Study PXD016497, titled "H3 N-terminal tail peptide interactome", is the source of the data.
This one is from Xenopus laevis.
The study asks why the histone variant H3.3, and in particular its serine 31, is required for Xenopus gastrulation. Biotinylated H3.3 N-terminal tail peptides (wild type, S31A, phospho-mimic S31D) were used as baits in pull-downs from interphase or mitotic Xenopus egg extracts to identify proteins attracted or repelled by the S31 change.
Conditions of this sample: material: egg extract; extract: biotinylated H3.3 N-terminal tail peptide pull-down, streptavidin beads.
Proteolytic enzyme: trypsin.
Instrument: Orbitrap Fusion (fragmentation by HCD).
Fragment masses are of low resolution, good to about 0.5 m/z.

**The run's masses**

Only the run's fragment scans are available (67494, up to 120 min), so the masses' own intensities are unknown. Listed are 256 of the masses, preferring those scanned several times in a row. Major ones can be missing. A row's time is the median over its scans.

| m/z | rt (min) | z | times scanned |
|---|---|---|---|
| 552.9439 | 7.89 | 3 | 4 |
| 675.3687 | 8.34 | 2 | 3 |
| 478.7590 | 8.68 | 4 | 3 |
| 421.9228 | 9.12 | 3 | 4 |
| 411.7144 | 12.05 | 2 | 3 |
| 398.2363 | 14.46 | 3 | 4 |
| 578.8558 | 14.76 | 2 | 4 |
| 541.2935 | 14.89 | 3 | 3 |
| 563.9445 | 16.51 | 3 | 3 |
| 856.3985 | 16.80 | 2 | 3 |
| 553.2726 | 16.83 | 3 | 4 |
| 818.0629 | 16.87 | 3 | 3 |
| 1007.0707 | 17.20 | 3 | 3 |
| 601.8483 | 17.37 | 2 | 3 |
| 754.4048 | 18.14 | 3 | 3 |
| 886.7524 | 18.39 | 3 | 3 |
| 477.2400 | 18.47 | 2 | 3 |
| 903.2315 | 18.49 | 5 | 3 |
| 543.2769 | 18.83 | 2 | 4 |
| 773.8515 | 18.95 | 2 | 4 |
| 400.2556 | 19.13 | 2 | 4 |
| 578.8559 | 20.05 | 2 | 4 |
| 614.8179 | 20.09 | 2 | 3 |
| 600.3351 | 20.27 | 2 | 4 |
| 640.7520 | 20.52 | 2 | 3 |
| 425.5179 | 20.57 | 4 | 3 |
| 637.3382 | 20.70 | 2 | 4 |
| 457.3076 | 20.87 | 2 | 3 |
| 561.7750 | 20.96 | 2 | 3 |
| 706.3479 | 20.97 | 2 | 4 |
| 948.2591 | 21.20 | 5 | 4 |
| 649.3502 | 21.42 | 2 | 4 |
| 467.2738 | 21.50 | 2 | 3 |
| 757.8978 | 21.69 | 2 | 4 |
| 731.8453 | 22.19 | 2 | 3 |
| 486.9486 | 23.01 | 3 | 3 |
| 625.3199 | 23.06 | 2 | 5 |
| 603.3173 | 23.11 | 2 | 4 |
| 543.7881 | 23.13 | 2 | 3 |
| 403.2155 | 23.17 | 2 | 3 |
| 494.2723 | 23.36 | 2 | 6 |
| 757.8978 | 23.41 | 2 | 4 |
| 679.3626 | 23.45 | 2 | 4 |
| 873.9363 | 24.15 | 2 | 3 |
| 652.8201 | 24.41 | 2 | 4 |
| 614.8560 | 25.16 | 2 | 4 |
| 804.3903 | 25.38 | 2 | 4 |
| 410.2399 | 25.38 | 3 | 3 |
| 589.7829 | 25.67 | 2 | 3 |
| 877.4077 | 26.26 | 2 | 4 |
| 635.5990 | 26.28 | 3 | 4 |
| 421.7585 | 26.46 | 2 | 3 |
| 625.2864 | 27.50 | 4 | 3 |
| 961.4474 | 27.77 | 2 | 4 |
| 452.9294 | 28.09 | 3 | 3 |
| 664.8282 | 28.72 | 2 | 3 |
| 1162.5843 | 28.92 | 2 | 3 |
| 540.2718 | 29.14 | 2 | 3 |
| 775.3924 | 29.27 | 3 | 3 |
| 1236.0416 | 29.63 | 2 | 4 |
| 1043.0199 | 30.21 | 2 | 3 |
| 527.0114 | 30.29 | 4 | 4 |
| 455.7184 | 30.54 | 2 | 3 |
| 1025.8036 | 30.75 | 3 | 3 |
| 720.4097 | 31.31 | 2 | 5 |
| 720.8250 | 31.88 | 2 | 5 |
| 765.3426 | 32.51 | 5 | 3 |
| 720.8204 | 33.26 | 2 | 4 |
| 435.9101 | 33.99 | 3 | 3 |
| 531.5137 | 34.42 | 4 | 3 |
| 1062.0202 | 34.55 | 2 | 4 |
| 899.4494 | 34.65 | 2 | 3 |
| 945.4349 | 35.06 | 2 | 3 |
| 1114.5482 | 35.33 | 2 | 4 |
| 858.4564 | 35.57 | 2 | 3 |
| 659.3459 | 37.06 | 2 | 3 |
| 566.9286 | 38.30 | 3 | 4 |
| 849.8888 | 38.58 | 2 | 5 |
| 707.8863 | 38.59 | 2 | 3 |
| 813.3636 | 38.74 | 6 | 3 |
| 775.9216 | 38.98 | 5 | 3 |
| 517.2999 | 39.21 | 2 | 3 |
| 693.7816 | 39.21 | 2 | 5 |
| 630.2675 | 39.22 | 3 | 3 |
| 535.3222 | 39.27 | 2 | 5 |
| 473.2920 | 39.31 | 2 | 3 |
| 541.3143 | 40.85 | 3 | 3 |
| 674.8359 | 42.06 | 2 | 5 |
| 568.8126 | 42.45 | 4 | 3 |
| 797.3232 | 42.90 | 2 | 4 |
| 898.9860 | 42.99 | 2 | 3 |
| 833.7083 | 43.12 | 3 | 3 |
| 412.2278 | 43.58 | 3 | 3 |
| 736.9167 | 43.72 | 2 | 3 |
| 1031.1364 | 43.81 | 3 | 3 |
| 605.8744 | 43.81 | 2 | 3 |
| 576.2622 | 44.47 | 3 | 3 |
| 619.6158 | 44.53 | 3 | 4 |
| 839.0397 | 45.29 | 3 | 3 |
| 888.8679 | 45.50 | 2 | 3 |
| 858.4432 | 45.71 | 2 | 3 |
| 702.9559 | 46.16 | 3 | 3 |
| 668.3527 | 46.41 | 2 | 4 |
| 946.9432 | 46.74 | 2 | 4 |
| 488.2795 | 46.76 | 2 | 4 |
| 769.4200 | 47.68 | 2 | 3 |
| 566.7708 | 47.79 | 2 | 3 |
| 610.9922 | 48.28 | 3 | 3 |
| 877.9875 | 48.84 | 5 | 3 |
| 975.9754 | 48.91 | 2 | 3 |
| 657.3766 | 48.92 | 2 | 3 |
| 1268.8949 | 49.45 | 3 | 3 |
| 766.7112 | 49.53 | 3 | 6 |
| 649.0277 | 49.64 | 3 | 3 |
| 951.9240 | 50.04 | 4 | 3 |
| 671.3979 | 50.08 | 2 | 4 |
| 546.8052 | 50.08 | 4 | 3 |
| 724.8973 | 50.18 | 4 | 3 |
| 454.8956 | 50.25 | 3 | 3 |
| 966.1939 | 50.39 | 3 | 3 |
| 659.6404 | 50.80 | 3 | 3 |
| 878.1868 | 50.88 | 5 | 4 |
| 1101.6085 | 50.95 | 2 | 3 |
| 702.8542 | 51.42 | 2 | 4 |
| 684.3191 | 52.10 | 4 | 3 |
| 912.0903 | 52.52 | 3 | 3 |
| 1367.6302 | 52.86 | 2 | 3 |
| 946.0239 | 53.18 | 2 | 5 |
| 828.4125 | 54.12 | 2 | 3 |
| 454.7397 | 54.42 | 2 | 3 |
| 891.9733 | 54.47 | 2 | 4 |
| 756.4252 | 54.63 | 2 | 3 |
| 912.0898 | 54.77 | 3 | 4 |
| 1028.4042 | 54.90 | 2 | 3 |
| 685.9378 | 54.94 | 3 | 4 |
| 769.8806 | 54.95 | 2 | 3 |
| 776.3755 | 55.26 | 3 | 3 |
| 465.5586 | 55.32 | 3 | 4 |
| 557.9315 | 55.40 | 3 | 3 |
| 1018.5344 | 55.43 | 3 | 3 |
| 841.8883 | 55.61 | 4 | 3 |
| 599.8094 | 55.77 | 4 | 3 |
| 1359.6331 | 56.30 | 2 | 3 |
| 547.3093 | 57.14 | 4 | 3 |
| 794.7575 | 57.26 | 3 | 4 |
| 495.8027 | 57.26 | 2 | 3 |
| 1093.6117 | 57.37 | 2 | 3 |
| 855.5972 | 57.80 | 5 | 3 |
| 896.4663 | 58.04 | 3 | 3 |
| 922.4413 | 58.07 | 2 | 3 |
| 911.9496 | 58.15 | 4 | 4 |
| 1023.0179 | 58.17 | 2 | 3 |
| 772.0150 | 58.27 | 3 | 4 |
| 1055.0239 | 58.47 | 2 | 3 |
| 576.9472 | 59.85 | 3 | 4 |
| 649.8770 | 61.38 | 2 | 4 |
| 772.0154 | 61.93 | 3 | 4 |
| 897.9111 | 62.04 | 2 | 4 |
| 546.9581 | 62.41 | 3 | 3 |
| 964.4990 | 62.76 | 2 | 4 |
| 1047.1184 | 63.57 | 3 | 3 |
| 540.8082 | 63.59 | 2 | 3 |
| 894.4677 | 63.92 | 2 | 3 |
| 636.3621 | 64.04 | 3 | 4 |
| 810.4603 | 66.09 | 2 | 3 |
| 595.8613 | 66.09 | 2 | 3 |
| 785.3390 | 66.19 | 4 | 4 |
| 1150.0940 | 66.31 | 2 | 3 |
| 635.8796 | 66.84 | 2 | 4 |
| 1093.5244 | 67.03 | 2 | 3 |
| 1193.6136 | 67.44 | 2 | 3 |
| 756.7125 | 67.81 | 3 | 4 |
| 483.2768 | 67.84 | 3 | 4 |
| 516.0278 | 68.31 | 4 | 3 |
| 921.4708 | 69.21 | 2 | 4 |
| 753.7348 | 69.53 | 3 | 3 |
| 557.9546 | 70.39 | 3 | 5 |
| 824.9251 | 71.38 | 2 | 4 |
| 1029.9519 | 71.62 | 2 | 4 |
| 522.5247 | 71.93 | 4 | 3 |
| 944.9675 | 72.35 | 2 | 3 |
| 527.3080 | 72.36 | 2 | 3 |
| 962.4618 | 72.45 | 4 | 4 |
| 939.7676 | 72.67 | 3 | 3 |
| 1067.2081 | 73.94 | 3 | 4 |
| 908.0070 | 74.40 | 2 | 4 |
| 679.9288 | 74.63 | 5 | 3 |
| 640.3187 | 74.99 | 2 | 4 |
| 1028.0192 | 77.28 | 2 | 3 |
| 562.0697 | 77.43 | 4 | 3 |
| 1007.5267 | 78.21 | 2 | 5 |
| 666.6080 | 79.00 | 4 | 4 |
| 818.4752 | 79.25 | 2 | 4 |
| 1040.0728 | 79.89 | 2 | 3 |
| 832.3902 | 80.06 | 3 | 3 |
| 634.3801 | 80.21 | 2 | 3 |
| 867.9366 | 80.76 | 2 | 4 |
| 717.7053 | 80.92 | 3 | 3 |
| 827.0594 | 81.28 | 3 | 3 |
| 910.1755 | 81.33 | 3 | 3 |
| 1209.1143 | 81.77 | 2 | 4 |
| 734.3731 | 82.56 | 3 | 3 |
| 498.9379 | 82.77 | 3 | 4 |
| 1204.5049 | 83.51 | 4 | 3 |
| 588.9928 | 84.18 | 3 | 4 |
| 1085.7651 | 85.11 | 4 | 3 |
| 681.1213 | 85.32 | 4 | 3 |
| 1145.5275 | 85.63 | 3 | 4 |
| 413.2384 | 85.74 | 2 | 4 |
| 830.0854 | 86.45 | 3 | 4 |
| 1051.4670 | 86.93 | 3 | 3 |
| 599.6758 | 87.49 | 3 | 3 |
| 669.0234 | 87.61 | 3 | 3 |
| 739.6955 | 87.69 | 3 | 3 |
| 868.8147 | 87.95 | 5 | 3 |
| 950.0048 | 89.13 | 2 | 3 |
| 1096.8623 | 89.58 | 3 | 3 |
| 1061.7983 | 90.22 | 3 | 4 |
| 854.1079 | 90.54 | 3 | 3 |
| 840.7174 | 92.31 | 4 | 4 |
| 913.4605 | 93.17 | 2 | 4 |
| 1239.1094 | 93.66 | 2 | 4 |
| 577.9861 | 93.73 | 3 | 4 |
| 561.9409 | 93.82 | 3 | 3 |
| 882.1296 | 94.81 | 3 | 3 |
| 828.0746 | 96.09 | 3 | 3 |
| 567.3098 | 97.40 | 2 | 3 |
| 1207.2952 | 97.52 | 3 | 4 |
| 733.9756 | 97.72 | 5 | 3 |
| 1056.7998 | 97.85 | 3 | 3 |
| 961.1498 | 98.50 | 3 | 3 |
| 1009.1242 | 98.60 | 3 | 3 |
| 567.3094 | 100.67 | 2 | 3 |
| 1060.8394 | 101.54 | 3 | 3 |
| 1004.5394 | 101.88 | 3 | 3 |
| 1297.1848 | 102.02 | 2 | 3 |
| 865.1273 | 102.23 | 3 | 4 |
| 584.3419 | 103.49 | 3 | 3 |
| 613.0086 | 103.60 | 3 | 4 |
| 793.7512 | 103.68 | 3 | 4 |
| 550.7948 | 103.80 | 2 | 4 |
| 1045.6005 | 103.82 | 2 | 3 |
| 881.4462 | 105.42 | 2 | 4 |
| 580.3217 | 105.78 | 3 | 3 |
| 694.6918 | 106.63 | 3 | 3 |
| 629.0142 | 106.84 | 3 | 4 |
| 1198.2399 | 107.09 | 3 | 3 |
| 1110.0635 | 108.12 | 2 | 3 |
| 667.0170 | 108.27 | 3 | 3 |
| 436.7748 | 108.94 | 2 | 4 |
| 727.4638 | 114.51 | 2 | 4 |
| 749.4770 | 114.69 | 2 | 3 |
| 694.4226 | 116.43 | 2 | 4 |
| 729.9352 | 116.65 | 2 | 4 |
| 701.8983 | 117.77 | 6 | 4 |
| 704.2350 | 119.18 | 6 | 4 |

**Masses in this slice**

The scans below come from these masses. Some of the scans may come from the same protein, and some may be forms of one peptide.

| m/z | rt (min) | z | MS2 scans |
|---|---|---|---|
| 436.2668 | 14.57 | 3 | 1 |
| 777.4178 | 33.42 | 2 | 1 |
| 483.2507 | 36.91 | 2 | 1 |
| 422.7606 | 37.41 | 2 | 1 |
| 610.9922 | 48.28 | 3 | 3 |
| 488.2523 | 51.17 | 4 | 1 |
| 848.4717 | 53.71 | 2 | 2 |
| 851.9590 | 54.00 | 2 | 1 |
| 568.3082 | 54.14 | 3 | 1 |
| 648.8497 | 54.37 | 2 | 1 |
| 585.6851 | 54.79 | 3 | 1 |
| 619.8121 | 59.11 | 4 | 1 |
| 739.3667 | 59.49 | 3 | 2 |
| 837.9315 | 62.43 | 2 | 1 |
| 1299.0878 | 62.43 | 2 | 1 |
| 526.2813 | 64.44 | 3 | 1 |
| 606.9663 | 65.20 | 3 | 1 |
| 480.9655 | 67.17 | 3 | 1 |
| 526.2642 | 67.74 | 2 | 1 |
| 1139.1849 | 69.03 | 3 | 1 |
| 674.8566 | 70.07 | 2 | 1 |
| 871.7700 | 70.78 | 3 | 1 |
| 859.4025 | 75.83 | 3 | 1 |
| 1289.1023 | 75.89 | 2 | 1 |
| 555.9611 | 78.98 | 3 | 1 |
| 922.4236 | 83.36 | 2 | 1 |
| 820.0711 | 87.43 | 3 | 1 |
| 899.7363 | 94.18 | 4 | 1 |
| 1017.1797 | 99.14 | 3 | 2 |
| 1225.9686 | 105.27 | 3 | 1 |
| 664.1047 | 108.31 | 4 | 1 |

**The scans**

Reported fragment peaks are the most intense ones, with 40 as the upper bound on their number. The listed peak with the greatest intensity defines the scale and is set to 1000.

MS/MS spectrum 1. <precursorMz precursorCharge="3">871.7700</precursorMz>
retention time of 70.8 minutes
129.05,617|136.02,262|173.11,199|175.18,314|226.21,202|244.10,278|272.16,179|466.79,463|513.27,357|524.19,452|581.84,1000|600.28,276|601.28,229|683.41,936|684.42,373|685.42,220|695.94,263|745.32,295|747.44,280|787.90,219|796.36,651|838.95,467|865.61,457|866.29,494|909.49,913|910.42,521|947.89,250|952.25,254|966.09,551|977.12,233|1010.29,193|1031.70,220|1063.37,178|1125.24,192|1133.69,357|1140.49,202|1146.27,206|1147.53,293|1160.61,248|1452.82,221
Fragment annotation: 129.05 is a1 | 175.18 is y1 | 244.10 is a2 | 272.16 is b2 | 466.79 is b7++ | 524.19 is b8++ | 581.84 is b9++ | 683.41 is y7 | 684.42 is y7 iso1 | 695.94 is b11++ | 796.36 is y8 or b13++ | 865.61 is prec-H2O+++ | 909.49 is y9 or b15++ | 966.09 is b16++
Rank 1: RDREMEDDDVESNLLLPAGVALR, good

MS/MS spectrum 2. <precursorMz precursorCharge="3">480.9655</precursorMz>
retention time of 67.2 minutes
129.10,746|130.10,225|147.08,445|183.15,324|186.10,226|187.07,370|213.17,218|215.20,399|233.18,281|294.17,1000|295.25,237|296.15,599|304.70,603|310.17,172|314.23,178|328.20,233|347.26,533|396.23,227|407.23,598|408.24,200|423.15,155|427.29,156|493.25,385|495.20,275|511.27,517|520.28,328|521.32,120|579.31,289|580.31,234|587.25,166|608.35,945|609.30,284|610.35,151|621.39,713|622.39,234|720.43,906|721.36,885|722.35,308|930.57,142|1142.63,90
Fragment annotation: 129.10 is y1-H2O | 147.08 is y1 | 294.17 is y2 | 304.70 is b6++ | 396.23 is b4 | 407.23 is y3 | 408.24 is y3 iso1 | 493.25 is b5-H2O | 511.27 is b5 | 520.28 is y4 | 521.32 is y4 iso1 | 608.35 is b6 | 609.30 is b6 iso1 | 621.39 is y5 | 622.39 is y5 iso1 | 720.43 is y6 | 930.57 is y8 | 1142.63 is y10
Rank 1: LGKPDPIVTIIFK, firm

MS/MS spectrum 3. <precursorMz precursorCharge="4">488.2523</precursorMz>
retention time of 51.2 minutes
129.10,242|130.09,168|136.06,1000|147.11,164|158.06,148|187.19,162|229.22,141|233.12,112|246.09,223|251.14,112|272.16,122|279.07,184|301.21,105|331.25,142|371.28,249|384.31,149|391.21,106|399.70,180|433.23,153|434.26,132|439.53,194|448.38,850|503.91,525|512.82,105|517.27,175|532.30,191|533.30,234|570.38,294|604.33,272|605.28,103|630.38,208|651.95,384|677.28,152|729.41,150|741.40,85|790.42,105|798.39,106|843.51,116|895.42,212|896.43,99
Fragment annotation: 129.10 is y1-H2O | 136.06 is Y immonium | 147.11 is y1 | 229.22 is b2 | 371.28 is y6++ | 399.70 is y7++ | 434.26 is y3 | 448.38 is y8++ | 503.91 is y9-H2O++ | 512.82 is y9++ | 532.30 is b5 | 533.30 is y4 | 570.38 is y10++ | 604.33 is y5 | 605.28 is y5 iso1 | 651.95 is y11++ | 741.40 is y6 | 790.42 is b7-H2O | 798.39 is y7 | 895.42 is y8 | 896.43 is y8 iso1
Rank 1: LDVGFIYDEPGHAVMRK at M+3, firm

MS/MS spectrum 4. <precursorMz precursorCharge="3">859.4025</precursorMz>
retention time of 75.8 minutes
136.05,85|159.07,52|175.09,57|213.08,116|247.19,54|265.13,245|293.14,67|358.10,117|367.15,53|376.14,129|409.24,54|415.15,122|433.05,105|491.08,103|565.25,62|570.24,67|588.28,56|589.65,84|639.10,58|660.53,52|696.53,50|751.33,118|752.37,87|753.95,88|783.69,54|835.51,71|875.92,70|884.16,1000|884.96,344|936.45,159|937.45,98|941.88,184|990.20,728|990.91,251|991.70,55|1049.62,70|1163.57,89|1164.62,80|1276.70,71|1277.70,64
Fragment annotation: 136.05 is Y immonium | 175.09 is y1 | 265.13 is a2 | 293.14 is b2 | 376.14 is b3-H2O or y7++ | 409.24 is y3 | 433.05 is b4-H2O | 565.25 is y5 | 570.24 is a5 | 589.65 is y16+++ | 639.10 is y12++ | 660.53 is y18+++ | 696.53 is y13++ | 751.33 is y7 | 753.95 is y14++ | 835.51 is y15++ | 884.16 is y16++ | 936.45 is y9 | 937.45 is y9 iso1 | 941.88 is b17++ or y17++ | 990.20 is y18++ | 1049.62 is y10 | 1163.57 is y11 | 1164.62 is y11 iso1 | 1276.70 is y12 | 1277.70 is y12 iso1
Rank 1: EYTGFPDPYDDLNLGKGEGVAYR, firm

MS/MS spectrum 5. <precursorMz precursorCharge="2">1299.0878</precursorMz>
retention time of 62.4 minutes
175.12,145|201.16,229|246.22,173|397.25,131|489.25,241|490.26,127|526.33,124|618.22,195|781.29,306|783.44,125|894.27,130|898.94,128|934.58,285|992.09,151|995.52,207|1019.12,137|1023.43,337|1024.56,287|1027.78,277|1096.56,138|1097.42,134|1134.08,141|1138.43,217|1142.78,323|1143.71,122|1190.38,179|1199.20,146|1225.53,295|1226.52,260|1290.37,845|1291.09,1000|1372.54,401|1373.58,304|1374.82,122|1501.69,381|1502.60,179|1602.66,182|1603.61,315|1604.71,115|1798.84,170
Fragment annotation: 175.12 is y1 | 201.16 is b2 | 246.22 is y2 | 397.25 is b4-H2O | 489.25 is y4 | 526.33 is b5-H2O | 618.22 is y5 | 781.29 is y6 | 783.44 is b8-H2O | 894.27 is y7 | 898.94 is y15++ | 934.58 is y16++ | 992.09 is y17++ | 995.52 is b10 | 1023.43 is y8 | 1027.78 is y18++ | 1096.56 is b11 | 1138.43 is y9 | 1142.78 is y20++ | 1199.20 is y21++ | 1225.53 is y10 or b12 | 1290.37 is prec-H2O++ | 1372.54 is y11 | 1373.58 is y11 iso1 | 1501.69 is y12 | 1502.60 is y12 iso1 | 1602.66 is y13 | 1798.84 is b17-H2O
Rank 1: SLLTEADAGHTEFSDEIYENEAR, firm

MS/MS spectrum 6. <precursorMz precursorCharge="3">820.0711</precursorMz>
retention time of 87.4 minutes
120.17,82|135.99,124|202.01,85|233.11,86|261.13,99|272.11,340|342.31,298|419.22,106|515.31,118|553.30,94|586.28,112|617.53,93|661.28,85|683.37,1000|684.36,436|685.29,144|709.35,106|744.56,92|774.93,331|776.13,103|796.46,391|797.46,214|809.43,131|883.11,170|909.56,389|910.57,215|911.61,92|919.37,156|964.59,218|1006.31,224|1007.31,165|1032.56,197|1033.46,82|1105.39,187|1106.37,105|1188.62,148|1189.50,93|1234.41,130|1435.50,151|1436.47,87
Fragment annotation: 272.11 is b2 | 342.31 is y7++ | 515.31 is y5 | 553.30 is b9++ | 586.28 is y6 | 661.28 is b5 | 683.37 is y7 | 684.36 is y7 iso1 | 709.35 is b12-H2O++ | 774.93 is b13++ | 796.46 is y8 | 797.46 is y8 iso1 | 909.56 is y9 | 910.57 is y9 iso1 | 1006.31 is b8 | 1007.31 is b8 iso1 | 1105.39 is b9 | 1106.37 is b9 iso1 | 1234.41 is b10 | 1435.50 is b12 | 1436.47 is b12 iso1
Rank 1: DREMEDDDVESNLLLPAGVALR at M+1, firm

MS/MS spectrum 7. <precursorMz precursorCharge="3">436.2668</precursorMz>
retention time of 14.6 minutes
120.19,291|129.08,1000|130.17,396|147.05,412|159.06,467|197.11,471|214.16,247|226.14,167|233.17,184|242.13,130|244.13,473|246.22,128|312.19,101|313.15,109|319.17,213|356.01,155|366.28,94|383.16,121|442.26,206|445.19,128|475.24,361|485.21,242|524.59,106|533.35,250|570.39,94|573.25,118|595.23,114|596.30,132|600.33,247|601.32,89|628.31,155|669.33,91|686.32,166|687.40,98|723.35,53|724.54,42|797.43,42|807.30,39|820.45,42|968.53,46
Fragment annotation: 129.08 is y1-H2O | 147.05 is y1 | 214.16 is a2 | 242.13 is b2 | 246.22 is y2 | 313.15 is b6++ | 356.01 is y10+++ | 442.26 is y4 | 485.21 is y9++ | 533.35 is y10++ | 570.39 is y5 | 797.43 is y7 | 968.53 is y9
Rank 1: QLPGNNIKPVVK, firm

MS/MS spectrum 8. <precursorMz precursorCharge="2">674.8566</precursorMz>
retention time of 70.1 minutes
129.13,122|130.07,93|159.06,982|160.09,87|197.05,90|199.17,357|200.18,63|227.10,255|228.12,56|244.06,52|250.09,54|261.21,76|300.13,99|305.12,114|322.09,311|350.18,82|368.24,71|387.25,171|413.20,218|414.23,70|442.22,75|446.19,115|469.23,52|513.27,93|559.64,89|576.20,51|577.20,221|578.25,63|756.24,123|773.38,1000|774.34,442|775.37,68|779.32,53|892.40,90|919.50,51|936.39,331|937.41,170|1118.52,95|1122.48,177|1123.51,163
Fragment annotation: 129.13 is y1-H2O | 159.06 is W immonium | 199.17 is a2 | 227.10 is b2 | 244.06 is y2-NH3 | 261.21 is y2 | 387.25 is y7++ | 413.20 is b3 | 414.23 is b3 iso1 | 446.19 is y4 | 469.23 is y8++ | 576.20 is b4 | 577.20 is y5 | 578.25 is y5 iso1 | 756.24 is y7-NH3 | 773.38 is y7 | 774.34 is y7 iso1 | 919.50 is y8-NH3 | 936.39 is y8 | 937.41 is y8 iso1 | 1122.48 is y9
Rank 1: LLWYPVMNANK, firm

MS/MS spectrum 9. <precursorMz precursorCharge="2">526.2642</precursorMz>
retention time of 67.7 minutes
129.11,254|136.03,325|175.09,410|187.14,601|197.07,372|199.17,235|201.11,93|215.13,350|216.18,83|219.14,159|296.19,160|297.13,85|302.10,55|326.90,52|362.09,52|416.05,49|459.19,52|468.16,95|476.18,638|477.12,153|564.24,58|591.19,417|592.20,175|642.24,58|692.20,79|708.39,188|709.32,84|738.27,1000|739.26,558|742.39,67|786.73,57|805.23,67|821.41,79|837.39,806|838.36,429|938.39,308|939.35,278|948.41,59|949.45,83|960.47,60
Fragment annotation: 175.09 is y1 | 187.14 is a2 | 197.07 is b2-H2O | 215.13 is b2 | 296.19 is b3-H2O | 459.19 is y3-NH3 | 476.18 is y3 | 477.12 is y3 iso1 | 591.19 is y4 | 592.20 is y4 iso1 | 738.27 is y5 | 739.26 is y5 iso1 | 837.39 is y6 | 838.36 is y6 iso1 | 938.39 is y7
Rank 1: LTVFDWDR, firm

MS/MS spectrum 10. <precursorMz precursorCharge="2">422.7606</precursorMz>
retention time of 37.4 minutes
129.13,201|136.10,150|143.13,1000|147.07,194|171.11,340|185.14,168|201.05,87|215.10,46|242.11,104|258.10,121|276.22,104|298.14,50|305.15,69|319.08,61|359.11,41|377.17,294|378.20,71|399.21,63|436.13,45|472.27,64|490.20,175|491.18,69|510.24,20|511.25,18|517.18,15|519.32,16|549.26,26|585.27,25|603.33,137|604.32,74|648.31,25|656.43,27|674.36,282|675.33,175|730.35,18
Fragment annotation: 129.13 is y1-H2O | 143.13 is a2 | 147.07 is y1 | 171.11 is b2 | 242.11 is b3 | 258.10 is y2-H2O | 276.22 is y2 | 359.11 is y3-H2O | 377.17 is y3 | 378.20 is y3 iso1 | 472.27 is y4-H2O | 490.20 is y4 | 491.18 is y4 iso1 | 585.27 is y5-H2O | 603.33 is y5 | 656.43 is y6-H2O | 674.36 is y6
Rank 1: GLALLTEK, firm

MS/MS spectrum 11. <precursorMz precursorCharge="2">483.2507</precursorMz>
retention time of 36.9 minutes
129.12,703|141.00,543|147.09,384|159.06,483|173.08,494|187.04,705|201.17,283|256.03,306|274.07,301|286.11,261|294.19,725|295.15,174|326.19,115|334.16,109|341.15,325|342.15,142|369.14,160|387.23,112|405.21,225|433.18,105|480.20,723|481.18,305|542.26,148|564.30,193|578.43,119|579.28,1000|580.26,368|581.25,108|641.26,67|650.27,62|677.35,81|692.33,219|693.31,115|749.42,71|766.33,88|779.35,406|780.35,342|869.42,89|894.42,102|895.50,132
Fragment annotation: 129.12 is y1-H2O | 147.09 is y1 | 159.06 is a2 | 187.04 is b2 | 256.03 is b3-H2O | 274.07 is b3 | 294.19 is y2 | 369.14 is b4-H2O | 387.23 is b4 | 405.21 is y3-H2O | 480.20 is y4 | 481.18 is y4 iso1 | 579.28 is y5 | 580.26 is y5 iso1 | 692.33 is y6 | 693.31 is y6 iso1 | 779.35 is y7 | 894.42 is y8
Rank 1: ADSLVGEFK, firm

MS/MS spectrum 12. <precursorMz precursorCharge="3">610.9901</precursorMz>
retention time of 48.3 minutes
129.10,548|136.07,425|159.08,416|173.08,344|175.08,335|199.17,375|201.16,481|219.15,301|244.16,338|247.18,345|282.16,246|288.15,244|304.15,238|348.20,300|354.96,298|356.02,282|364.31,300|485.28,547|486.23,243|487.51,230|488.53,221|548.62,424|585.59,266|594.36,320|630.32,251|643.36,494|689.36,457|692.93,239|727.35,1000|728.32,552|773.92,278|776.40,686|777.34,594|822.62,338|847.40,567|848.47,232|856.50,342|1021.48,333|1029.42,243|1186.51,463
Fragment annotation: 159.08 is a2 | 175.08 is y1 | 282.16 is b3-H2O | 364.31 is y6++ | 585.59 is y11-NH3++ | 630.32 is y5 | 643.36 is y12++ | 692.93 is y13++ | 727.35 is y6 | 728.32 is y6 iso1 | 856.50 is y7 | 1186.51 is y11
Rank 1: VSIFVVGTGDEPPTEKR, firm

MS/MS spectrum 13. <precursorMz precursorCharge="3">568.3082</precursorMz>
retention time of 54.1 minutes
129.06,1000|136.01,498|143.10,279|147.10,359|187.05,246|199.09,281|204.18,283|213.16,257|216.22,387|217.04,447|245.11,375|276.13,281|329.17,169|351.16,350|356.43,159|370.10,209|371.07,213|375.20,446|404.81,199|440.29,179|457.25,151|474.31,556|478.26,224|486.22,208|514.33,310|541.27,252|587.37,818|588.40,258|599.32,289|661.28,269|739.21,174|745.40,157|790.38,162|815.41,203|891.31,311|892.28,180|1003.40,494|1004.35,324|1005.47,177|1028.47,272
Fragment annotation: 129.06 is y1-H2O | 147.10 is y1 | 276.13 is y2 | 371.07 is b3 | 375.20 is y3 | 474.31 is y4 | 486.22 is b4 | 587.37 is y5 | 588.40 is y5 iso1 | 599.32 is b5 | 815.41 is y7 | 1003.40 is b9 | 1004.35 is b9 iso1
Rank 1: KIEDISSDDILVVEK, firm

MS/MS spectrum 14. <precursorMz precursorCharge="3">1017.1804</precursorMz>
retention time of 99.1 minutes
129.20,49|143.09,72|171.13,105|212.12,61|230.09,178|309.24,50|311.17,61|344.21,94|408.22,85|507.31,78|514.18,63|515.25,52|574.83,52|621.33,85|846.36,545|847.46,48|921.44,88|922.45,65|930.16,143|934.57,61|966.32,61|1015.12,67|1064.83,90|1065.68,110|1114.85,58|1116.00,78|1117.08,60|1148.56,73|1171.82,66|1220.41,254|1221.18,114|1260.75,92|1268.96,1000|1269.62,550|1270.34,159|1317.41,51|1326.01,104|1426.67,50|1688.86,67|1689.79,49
Fragment annotation: 143.09 is a2 | 171.13 is b2 | 311.17 is y5++ | 514.18 is b5 | 574.83 is y10++ | 621.33 is y5 | 846.36 is y22+++ | 921.44 is y8 or b9 | 1064.83 is y18++ or b19++ | 1114.85 is y19++ | 1148.56 is y10 | 1171.82 is y20++ | 1220.41 is y21++ | 1268.96 is y22++ | 1326.01 is y23++ | 1426.67 is y12 | 1688.86 is y14 | 1689.79 is y14 iso1
Rank 1: AVTQNPPNVVVEIFDYDQVGKDEFLGR, firm

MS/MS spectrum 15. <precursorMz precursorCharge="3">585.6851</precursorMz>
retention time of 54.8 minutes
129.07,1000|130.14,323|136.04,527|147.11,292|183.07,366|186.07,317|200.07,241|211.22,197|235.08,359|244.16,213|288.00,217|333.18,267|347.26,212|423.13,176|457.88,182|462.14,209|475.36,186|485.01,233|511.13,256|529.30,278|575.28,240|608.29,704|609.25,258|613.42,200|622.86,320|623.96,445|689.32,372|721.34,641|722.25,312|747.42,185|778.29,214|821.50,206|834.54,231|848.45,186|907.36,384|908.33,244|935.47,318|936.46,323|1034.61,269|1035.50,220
Against scan 2, the neutral mass is about 314.16 Da heavier. Shared peaks include scan 2's b5 and y1. Moved by the same mass: that scan's y4 to 834.54 (y7 here), y5 to 935.47 (y8 here).
Fragment annotation: 129.07 is y1-H2O | 147.11 is y1 | 333.18 is y3 | 511.13 is b5 | 529.30 is y14+++ | 608.29 is y5 or b6 | 622.86 is y11++ | 721.34 is y6 or b7 | 821.50 is y15++ | 834.54 is y7 | 935.47 is y8 | 1034.61 is y9 or b10
Rank 1: LGKPDPIVTIIFKGEK, firm

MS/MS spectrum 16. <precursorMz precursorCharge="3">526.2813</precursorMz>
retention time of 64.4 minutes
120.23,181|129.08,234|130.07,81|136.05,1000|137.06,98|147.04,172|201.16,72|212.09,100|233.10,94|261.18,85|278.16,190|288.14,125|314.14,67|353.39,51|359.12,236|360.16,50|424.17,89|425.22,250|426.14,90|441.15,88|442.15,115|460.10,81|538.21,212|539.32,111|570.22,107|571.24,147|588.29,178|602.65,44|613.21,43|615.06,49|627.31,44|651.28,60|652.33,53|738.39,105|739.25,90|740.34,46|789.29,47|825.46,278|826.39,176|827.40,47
Fragment annotation: 129.08 is y1-H2O | 136.05 is Y immonium | 147.04 is y1 | 212.09 is b2-H2O | 278.16 is y2 | 424.17 is b4-NH3 | 425.22 is y3 | 426.14 is y3 iso1 | 441.15 is b4 | 538.21 is y4 | 570.22 is b5-H2O | 571.24 is b5-NH3 | 588.29 is b5 | 651.28 is y5 | 738.39 is y6 | 825.46 is y7 | 826.39 is y7 iso1
Rank 1: KTPNFYSSILFMK at M+1, firm

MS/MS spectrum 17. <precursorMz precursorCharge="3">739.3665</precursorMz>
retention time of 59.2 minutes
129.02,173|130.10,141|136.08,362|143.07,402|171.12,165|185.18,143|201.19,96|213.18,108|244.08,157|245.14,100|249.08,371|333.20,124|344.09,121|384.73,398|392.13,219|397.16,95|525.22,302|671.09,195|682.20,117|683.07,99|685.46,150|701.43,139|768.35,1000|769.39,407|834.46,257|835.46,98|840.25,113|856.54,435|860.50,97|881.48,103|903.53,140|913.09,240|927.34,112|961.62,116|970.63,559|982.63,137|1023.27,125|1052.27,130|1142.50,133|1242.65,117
Fragment annotation: 129.02 is y1-H2O | 136.08 is Y immonium | 143.07 is a2 | 171.12 is b2 | 244.08 is y2 | 384.73 is y7++ | 397.16 is b4-H2O | 671.09 is y6 | 768.35 is y7 | 769.39 is y7 iso1 | 881.48 is y8 | 982.63 is y9 | 1023.27 is y18++
Rank 1: AVDENGWEYGLTIPPDSKPK, good

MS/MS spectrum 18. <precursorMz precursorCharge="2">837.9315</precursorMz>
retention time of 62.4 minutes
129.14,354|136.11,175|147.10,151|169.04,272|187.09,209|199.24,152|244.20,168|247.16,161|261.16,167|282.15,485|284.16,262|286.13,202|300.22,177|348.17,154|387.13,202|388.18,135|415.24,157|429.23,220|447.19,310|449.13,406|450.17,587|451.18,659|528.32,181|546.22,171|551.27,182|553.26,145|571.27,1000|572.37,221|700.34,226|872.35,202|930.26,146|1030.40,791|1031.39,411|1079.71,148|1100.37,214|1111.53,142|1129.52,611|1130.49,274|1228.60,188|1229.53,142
Against scan 12, the neutral mass is about 156.10 Da lighter. Moved by the same mass: scan 12's y6 to 571.27 (y5 here), y7 to 700.34 (y6 here), y11 to 1030.40 (y10 here).
Fragment annotation: 129.14 is y1-H2O | 147.10 is y1 | 169.04 is b2-H2O | 187.09 is b2 | 282.15 is b3-H2O | 300.22 is b3 | 429.23 is b4-H2O | 447.19 is b4 | 528.32 is b5-H2O | 546.22 is b5 | 553.26 is y5-H2O | 571.27 is y5 | 572.37 is y5 iso1 | 700.34 is y6 | 872.35 is y8 | 1030.40 is y10 | 1031.39 is y10 iso1 | 1111.53 is y11-H2O | 1129.52 is y11 | 1130.49 is y11 iso1 | 1228.60 is y12 | 1229.53 is y12 iso1
Rank 1: VSIFVVGTGDEPPTEK, firm

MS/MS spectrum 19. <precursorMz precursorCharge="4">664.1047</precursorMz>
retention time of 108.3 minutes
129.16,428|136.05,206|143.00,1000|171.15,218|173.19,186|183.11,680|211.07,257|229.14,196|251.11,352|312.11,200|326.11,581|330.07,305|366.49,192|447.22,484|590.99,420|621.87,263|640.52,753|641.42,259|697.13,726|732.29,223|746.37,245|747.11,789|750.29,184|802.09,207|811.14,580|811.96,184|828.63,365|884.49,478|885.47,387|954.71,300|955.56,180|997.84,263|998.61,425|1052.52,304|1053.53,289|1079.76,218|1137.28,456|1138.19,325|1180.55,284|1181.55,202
Fragment annotation: 129.16 is y1-H2O | 136.05 is Y immonium | 143.00 is a2 | 171.15 is b2 | 447.22 is y4 | 590.99 is y10++ | 640.52 is y11++ | 697.13 is y12++ | 746.37 is b7 or y13++ | 811.14 is y14++ | 828.63 is y22+++ | 954.71 is y17++ | 997.84 is y18++ | 1052.52 is y9 | 1079.76 is y19++ | 1137.28 is y20++ | 1180.55 is y10 | 1181.55 is y10 iso1
Rank 1: GIPLDYSSSLEVIVKDFETIGKDK, good

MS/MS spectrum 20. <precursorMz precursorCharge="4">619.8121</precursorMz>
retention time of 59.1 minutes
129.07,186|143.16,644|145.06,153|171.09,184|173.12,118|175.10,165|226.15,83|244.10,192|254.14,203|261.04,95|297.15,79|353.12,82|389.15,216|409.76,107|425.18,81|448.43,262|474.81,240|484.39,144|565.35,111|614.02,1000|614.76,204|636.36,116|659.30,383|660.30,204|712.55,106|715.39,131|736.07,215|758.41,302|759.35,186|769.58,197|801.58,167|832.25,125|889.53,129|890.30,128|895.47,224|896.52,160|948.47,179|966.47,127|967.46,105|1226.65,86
Fragment annotation: 143.16 is a2 | 171.09 is b2 | 175.10 is y1 | 244.10 is a3 | 254.14 is b3-H2O | 425.18 is y3 | 448.43 is y7++ | 565.35 is y9++ | 614.02 is y10++ | 659.30 is y5 | 660.30 is y5 iso1 | 736.07 is y19+++ | 758.41 is y6 | 759.35 is y6 iso1 | 769.58 is y20+++ | 832.25 is y14++ | 889.53 is y15++ | 895.47 is y7 | 896.52 is y7 iso1 | 948.47 is y8-H2O | 966.47 is y8 | 1226.65 is y10
Rank 1: GLTALDKDSFSDPYAHVSFLHR, firm

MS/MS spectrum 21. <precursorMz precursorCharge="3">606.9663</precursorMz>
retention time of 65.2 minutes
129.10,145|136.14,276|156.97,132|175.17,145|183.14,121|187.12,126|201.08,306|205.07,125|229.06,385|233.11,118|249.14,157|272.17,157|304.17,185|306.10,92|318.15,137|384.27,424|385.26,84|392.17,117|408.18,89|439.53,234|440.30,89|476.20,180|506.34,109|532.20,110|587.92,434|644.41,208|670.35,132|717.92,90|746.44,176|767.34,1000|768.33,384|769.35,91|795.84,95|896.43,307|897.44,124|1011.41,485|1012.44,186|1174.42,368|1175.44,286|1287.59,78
Fragment annotation: 136.14 is Y immonium | 156.97 is y1-H2O | 175.17 is y1 | 201.08 is a2 | 229.06 is b2 | 306.10 is y2 | 384.27 is y7++ | 392.17 is y10+++ | 476.20 is y4 | 506.34 is y9++ | 532.20 is b5 | 587.92 is y10++ | 644.41 is y11++ | 670.35 is y6 | 717.92 is y12++ | 746.44 is y13++ | 767.34 is y7 | 768.33 is y7 iso1 | 795.84 is y14++ | 896.43 is y8 | 897.44 is y8 iso1 | 1011.41 is y9 | 1012.44 is y9 iso1 | 1174.42 is y10 | 1175.44 is y10 iso1 | 1287.59 is y11
Rank 1: LDVGFIYDEPGHAVMR, firm

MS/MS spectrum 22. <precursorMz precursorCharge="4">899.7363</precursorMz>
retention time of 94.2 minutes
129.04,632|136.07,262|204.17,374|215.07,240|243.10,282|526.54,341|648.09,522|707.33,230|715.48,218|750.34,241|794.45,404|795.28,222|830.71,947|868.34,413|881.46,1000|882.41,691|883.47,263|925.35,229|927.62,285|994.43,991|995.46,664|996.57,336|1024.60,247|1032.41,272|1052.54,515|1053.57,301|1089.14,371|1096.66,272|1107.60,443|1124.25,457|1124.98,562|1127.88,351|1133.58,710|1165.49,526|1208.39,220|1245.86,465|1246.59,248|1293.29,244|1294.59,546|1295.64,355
Fragment annotation: 129.04 is y1-H2O | 204.17 is y2 | 215.07 is b2 | 648.09 is b12++ | 707.33 is y7 | 794.45 is y8 | 795.28 is y8 iso1 | 830.71 is b23+++ | 868.34 is b24+++ | 881.46 is y9 | 882.41 is y9 iso1 | 925.35 is a9 | 994.43 is y10 | 995.46 is y10 iso1 | 1024.60 is a10 | 1032.41 is b19++ | 1052.54 is b10 | 1053.57 is b10 iso1 | 1107.60 is y11 | 1124.25 is b21++ | 1127.88 is y32+++ | 1165.49 is b11 | 1294.59 is b12 | 1295.64 is b12 iso1
Rank 1: LTSSPPRDVVIEVDDTKPLLANQLLSSMSTAIGK, good

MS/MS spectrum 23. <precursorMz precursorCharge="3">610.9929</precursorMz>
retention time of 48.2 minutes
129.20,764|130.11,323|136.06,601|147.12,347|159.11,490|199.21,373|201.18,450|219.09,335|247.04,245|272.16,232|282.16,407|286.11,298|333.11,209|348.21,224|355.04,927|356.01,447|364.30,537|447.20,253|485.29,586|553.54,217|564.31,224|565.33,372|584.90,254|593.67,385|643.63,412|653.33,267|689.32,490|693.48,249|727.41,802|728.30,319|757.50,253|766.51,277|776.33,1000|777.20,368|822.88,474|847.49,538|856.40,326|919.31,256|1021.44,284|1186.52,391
Same precursor as scan 12 and at about the same time. The peaks in common include scan 12's y6, y6++, y7, y11 and y12++.
Fragment annotation: 159.11 is a2 | 272.16 is a3 | 282.16 is b3-H2O | 286.11 is y2-NH3 | 364.30 is y6++ | 447.20 is b4 | 565.33 is y10++ | 584.90 is y11-H2O++ | 593.67 is y11++ | 643.63 is y12++ | 727.41 is y6 | 728.30 is y6 iso1 | 757.50 is y14-H2O++ | 766.51 is y14++ | 822.88 is y15++ | 856.40 is y7 | 1186.52 is y11
Rank 1: VSIFVVGTGDEPPTEKR, firm

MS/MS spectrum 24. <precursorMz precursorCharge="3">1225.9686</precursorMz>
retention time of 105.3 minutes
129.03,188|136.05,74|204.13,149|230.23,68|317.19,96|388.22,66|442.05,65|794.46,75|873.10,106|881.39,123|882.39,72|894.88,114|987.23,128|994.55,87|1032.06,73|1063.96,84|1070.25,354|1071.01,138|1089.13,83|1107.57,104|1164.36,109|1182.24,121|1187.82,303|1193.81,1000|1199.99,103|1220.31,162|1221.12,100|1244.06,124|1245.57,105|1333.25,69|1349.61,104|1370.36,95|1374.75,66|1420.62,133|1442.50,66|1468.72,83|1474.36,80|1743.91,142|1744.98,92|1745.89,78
Compared with scan 22, this peptide measures about 79.97 Da heavier. Recurring here: that scan's y2, y8, y9, y10 and y11. Moved by the same mass, divided by the ion's charge: scan 22's b11 to 1245.57, b12 to 1374.75, b21++ to 1164.36, b24+++ to 894.88.
Fragment annotation: 129.03 is y1-H2O | 204.13 is y2 | 317.19 is y3 | 388.22 is y4 | 794.46 is y8 | 881.39 is y9 | 882.39 is y9 iso1 | 894.88 is b24+++ | 987.23 is y19++ | 994.55 is y10 | 1070.25 is y30+++ | 1107.57 is y11 | 1164.36 is b21++ | 1193.81 is prec-H3PO4+++ | 1220.31 is prec-H2O+++ | 1245.57 is b11 | 1349.61 is y13 | 1374.75 is b12 | 1420.62 is y14 | 1743.91 is y17 | 1744.98 is y17 iso1
Rank 1: LTSS(ph)PPRDVVIEVDDTKPLLANQLLSSMSTAIGK, tentative; LTS(ph)SPPRDVVIEVDDTKPLLANQLLSSMSTAIGK, speculative; LT(ph)SSPPRDVVIEVDDTKPLLANQLLSSMSTAIGK, speculative
Too few site-determining ions to place the modification firmly.

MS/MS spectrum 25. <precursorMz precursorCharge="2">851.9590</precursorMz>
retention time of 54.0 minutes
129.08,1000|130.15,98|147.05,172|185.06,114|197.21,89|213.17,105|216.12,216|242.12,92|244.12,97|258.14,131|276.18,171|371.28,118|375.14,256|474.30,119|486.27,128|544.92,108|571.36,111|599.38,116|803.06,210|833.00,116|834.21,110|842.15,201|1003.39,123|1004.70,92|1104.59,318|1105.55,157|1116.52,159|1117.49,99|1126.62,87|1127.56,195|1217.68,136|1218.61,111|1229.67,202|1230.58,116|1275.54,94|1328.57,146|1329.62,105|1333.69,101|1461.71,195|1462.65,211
The same neutral mass as scan 13, at another charge and at about the same time. The peaks in common include that scan's b3, b4, b5, b9, y1, y2, y3 and y4.
Fragment annotation: 129.08 is y1-H2O | 147.05 is y1 | 242.12 is b2 | 258.14 is y2-H2O | 276.18 is y2 | 371.28 is b3 | 375.14 is y3 | 474.30 is y4 | 486.27 is b4 | 571.36 is a5 | 599.38 is b5 | 1003.39 is b9 | 1104.59 is y10 | 1105.55 is y10 iso1 | 1116.52 is b10 | 1117.49 is b10 iso1 | 1217.68 is y11 | 1218.61 is y11 iso1 | 1229.67 is b11 | 1230.58 is b11 iso1 | 1328.57 is b12 | 1329.62 is b12 iso1 | 1461.71 is y13 | 1462.65 is y13 iso1
Rank 1: KIEDISSDDILVVEK, firm

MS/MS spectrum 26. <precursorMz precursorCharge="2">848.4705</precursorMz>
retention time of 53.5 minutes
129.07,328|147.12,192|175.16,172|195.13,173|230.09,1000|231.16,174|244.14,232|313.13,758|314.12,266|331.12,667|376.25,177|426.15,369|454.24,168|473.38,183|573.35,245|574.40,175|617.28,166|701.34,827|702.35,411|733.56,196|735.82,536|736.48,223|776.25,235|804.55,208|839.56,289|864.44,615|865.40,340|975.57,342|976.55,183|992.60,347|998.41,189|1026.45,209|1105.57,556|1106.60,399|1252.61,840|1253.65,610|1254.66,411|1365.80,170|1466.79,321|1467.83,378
Fragment annotation: 129.07 is y1-H2O | 147.12 is y1 | 230.09 is b2 | 313.13 is b3-H2O | 331.12 is b3 | 376.25 is y3 | 426.15 is b4-H2O | 573.35 is b5-H2O | 701.34 is y6 | 702.35 is y6 iso1 | 839.56 is prec-H2O++ | 864.44 is y7 | 865.40 is y7 iso1 | 992.60 is y8 | 1105.57 is y9 | 1106.60 is y9 iso1 | 1252.61 is y10 | 1253.65 is y10 iso1 | 1365.80 is y11 | 1466.79 is y12
Rank 1: TQTIFLQYPLDKTK, firm

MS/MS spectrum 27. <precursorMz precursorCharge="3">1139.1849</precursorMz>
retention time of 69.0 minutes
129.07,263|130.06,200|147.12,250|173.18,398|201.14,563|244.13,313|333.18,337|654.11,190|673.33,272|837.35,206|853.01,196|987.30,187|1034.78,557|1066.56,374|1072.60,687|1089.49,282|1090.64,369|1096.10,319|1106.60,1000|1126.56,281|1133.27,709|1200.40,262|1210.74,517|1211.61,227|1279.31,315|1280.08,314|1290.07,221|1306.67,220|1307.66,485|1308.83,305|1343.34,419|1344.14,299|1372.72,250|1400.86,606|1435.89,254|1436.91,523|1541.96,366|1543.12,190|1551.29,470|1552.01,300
Fragment annotation: 129.07 is y1-H2O | 147.12 is y1 | 173.18 is a2 | 201.14 is b2 | 333.18 is y2 | 654.11 is y11++ | 673.33 is y6 | 1034.78 is y27+++ | 1072.60 is y28+++ | 1133.27 is prec-H2O+++ | 1210.74 is y20++ | 1279.31 is y21++ | 1290.07 is b23++ | 1306.67 is y11 | 1307.66 is y22++ | 1343.34 is y23++ | 1372.72 is b13 | 1400.86 is y24++ | 1435.89 is y12 or y25++ | 1541.96 is b28++ | 1551.29 is y27++
Rank 1: SLLTEADAGHTEFSDEIYENEARYPGGEWK at M+1, firm

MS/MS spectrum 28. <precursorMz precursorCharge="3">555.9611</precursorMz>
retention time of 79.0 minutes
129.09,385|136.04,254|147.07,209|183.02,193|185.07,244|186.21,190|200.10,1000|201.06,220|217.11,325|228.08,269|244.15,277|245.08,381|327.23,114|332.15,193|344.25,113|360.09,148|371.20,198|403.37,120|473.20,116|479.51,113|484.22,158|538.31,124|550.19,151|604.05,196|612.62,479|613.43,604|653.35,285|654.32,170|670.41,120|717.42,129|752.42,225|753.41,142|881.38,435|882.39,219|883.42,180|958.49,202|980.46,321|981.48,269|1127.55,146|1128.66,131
Fragment annotation: 129.09 is y1-H2O | 147.07 is y1 | 200.10 is a2 | 228.08 is b2 | 327.23 is b3 or y6++ | 332.15 is y3 | 612.62 is y11++ | 653.35 is y6 | 670.41 is y12++ | 752.42 is y7 | 753.41 is y7 iso1 | 881.38 is y8 | 882.39 is y8 iso1 | 980.46 is y9 | 1127.55 is y10 | 1128.66 is y10 iso1
Rank 1: NLVDPFVEVCFAGKK, firm

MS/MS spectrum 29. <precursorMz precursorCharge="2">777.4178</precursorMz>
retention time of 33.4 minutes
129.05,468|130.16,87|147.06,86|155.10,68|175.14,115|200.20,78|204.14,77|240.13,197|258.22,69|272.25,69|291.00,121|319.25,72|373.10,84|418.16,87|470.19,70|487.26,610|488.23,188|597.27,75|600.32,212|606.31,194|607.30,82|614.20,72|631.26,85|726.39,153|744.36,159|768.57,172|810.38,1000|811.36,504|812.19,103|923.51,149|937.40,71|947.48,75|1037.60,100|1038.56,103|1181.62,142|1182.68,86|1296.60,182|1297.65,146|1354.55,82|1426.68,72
Fragment annotation: 175.14 is y1 | 240.13 is b2-H2O | 258.22 is b2 | 373.10 is b3 | 470.19 is y4-NH3 | 487.26 is y4 | 488.23 is y4 iso1 | 600.32 is y5 | 614.20 is b6-NH3 | 631.26 is b6 | 726.39 is b7-H2O | 744.36 is b7 | 768.57 is prec-H2O++ | 810.38 is y7 | 811.36 is y7 iso1 | 923.51 is y8 | 937.40 is b9-NH3 | 1037.60 is y9 | 1181.62 is y11 | 1182.68 is y11 iso1 | 1296.60 is y12 | 1297.65 is y12 iso1
Rank 1: EKDGSNLPILPSQR, firm

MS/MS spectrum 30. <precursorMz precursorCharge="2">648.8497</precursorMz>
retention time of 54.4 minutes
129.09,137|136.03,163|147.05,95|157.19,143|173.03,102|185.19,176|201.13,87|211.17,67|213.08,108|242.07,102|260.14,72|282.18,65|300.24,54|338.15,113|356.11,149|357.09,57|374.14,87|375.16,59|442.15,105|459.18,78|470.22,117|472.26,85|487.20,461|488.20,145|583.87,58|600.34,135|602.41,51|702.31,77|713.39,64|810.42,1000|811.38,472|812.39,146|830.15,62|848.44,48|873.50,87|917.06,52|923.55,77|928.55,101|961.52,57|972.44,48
Compared with scan 29, this peptide measures about 257.14 Da lighter. Recurring here: that scan's y5, y7 and y8. Moved by the same mass: that scan's b6 to 374.14 (b4 here).
Fragment annotation: 157.19 is y1-H2O | 173.03 is b2 | 242.07 is b3-H2O | 260.14 is b3 | 356.11 is b4-H2O | 374.14 is b4 | 459.18 is a5 | 470.22 is b5-NH3 or y4-NH3 | 487.20 is y4 or b5 | 600.34 is y5 | 713.39 is y6 | 810.42 is y7 | 811.38 is y7 iso1 | 923.55 is y8
Rank 1: DGSNLPILPSQR, firm

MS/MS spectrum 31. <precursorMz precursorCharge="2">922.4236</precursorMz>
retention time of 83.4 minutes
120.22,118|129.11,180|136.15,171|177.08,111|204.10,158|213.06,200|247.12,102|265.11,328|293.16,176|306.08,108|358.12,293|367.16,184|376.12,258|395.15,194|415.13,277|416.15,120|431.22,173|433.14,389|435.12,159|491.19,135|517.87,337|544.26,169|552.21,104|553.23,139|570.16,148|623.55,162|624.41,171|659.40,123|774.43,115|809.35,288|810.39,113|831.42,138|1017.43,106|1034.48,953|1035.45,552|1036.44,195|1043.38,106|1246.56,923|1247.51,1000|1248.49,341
Relative to scan 4, the neutral mass is about 732.35 Da lighter. Recurring here: scan 4's b2. Moved by the same mass, divided by the ion's charge: that scan's y9 to 204.10 (y2 here), y11 to 431.22 (y4 here), y12 to 544.26 (y5 here), y16++ to 517.87 (y9++ here).
Fragment annotation: 120.22 is F immonium | 129.11 is y1-H2O | 136.15 is Y immonium | 204.10 is y2 | 265.11 is a2 | 293.16 is b2 | 376.12 is b3-H2O | 431.22 is y4 | 433.14 is b4-H2O | 517.87 is y9++ | 544.26 is y5 | 570.16 is a5 | 659.40 is y6 | 774.43 is y7 | 1017.43 is y9-NH3 | 1034.48 is y9 | 1035.45 is y9 iso1 | 1246.56 is y11
Rank 1: EYTGFPDPYDDLNLGK, firm

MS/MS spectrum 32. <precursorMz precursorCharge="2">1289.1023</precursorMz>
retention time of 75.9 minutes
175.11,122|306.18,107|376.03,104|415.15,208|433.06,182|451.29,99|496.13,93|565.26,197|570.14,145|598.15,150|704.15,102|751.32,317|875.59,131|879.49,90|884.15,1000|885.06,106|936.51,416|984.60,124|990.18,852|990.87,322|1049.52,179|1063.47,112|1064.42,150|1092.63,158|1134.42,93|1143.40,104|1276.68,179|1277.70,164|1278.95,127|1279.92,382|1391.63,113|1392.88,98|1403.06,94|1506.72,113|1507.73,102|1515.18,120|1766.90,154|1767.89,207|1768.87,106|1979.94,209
Fragment annotation: 175.11 is y1 | 376.03 is b3-H2O | 433.06 is b4-H2O | 451.29 is b4 | 565.26 is y5 | 570.14 is a5 | 598.15 is b5 | 751.32 is y7 | 879.49 is y8 | 884.15 is y16++ | 936.51 is y9 | 990.18 is y18++ | 1049.52 is y10 | 1063.47 is y19++ | 1276.68 is y12 | 1277.70 is y12 iso1 | 1279.92 is prec-H2O++ | 1391.63 is y13 | 1506.72 is y14 | 1507.73 is y14 iso1 | 1766.90 is y16 | 1767.89 is y16 iso1
Rank 1: EYTGFPDPYDDLNLGKGEGVAYR at M+1, good

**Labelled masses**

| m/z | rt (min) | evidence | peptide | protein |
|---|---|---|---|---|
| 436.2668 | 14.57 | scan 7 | QLPGNNIKPVVK | myof.L |
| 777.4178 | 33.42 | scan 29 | EKDGSNLPILPSQR | myof.L |
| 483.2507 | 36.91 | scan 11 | ADSLVGEFK | myof.L |
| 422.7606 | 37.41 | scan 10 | GLALLTEK | myof.L |
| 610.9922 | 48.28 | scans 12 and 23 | VSIFVVGTGDEPPTEKR | myof.L |
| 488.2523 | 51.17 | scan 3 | LDVGFIYDEPGHAVMRK at M+3 | myof.L |
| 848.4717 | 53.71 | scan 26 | TQTIFLQYPLDKTK | myof.L |
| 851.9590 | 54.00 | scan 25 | KIEDISSDDILVVEK | myof.L |
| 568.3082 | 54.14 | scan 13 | KIEDISSDDILVVEK | myof.L |
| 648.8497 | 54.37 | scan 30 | DGSNLPILPSQR | myof.L |
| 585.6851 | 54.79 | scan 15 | LGKPDPIVTIIFKGEK | myof.L |
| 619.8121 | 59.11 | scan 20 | GLTALDKDSFSDPYAHVSFLHR | myof.L |
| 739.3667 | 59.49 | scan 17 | AVDENGWEYGLTIPPDSKPK | myof.L |
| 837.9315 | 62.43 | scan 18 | VSIFVVGTGDEPPTEK | myof.L |
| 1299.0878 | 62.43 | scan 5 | SLLTEADAGHTEFSDEIYENEAR | myof.L |
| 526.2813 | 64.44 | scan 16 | KTPNFYSSILFMK at M+1 | myof.L |
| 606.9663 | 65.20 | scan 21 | LDVGFIYDEPGHAVMR | myof.L |
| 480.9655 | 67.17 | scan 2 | LGKPDPIVTIIFK | myof.L |
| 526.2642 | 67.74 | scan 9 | LTVFDWDR | myof.L |
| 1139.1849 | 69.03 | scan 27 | SLLTEADAGHTEFSDEIYENEARYPGGEWK at M+1 | myof.L |
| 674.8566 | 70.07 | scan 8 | LLWYPVMNANK | myof.L |
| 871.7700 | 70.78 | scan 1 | RDREMEDDDVESNLLLPAGVALR | myof.L |
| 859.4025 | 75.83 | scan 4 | EYTGFPDPYDDLNLGKGEGVAYR | myof.L |
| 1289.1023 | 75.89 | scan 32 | EYTGFPDPYDDLNLGKGEGVAYR at M+1 | myof.L |
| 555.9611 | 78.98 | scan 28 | NLVDPFVEVCFAGKK | myof.L |
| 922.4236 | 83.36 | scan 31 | EYTGFPDPYDDLNLGK | myof.L |
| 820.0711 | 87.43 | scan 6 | DREMEDDDVESNLLLPAGVALR at M+1 | myof.L |
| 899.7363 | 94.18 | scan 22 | LTSSPPRDVVIEVDDTKPLLANQLLSSMSTAIGK | a variant or close relative of myof.L |
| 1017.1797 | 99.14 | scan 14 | AVTQNPPNVVVEIFDYDQVGKDEFLGR | myof.L |
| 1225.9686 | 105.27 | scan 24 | LTSS(ph)PPRDVVIEVDDTKPLLANQLLSSMSTAIGK (site uncertain) | a variant or close relative of myof.L |
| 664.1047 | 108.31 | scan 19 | GIPLDYSSSLEVIVKDFETIGKDK | myof.L |

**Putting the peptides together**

- Scans 1, 2, 3, 4, 5, 6, 7, 8, 9, 10, 11, 12, 13, 14, 15, 16, 17, 18, 19, 20, 21, 22, 23, 24, 25, 26, 27, 28, 29, 30, 31 and 32: 28 peptides of Myoferlin isoform X1 (myof.L, A0A8J0T9Y7) or of its close relatives.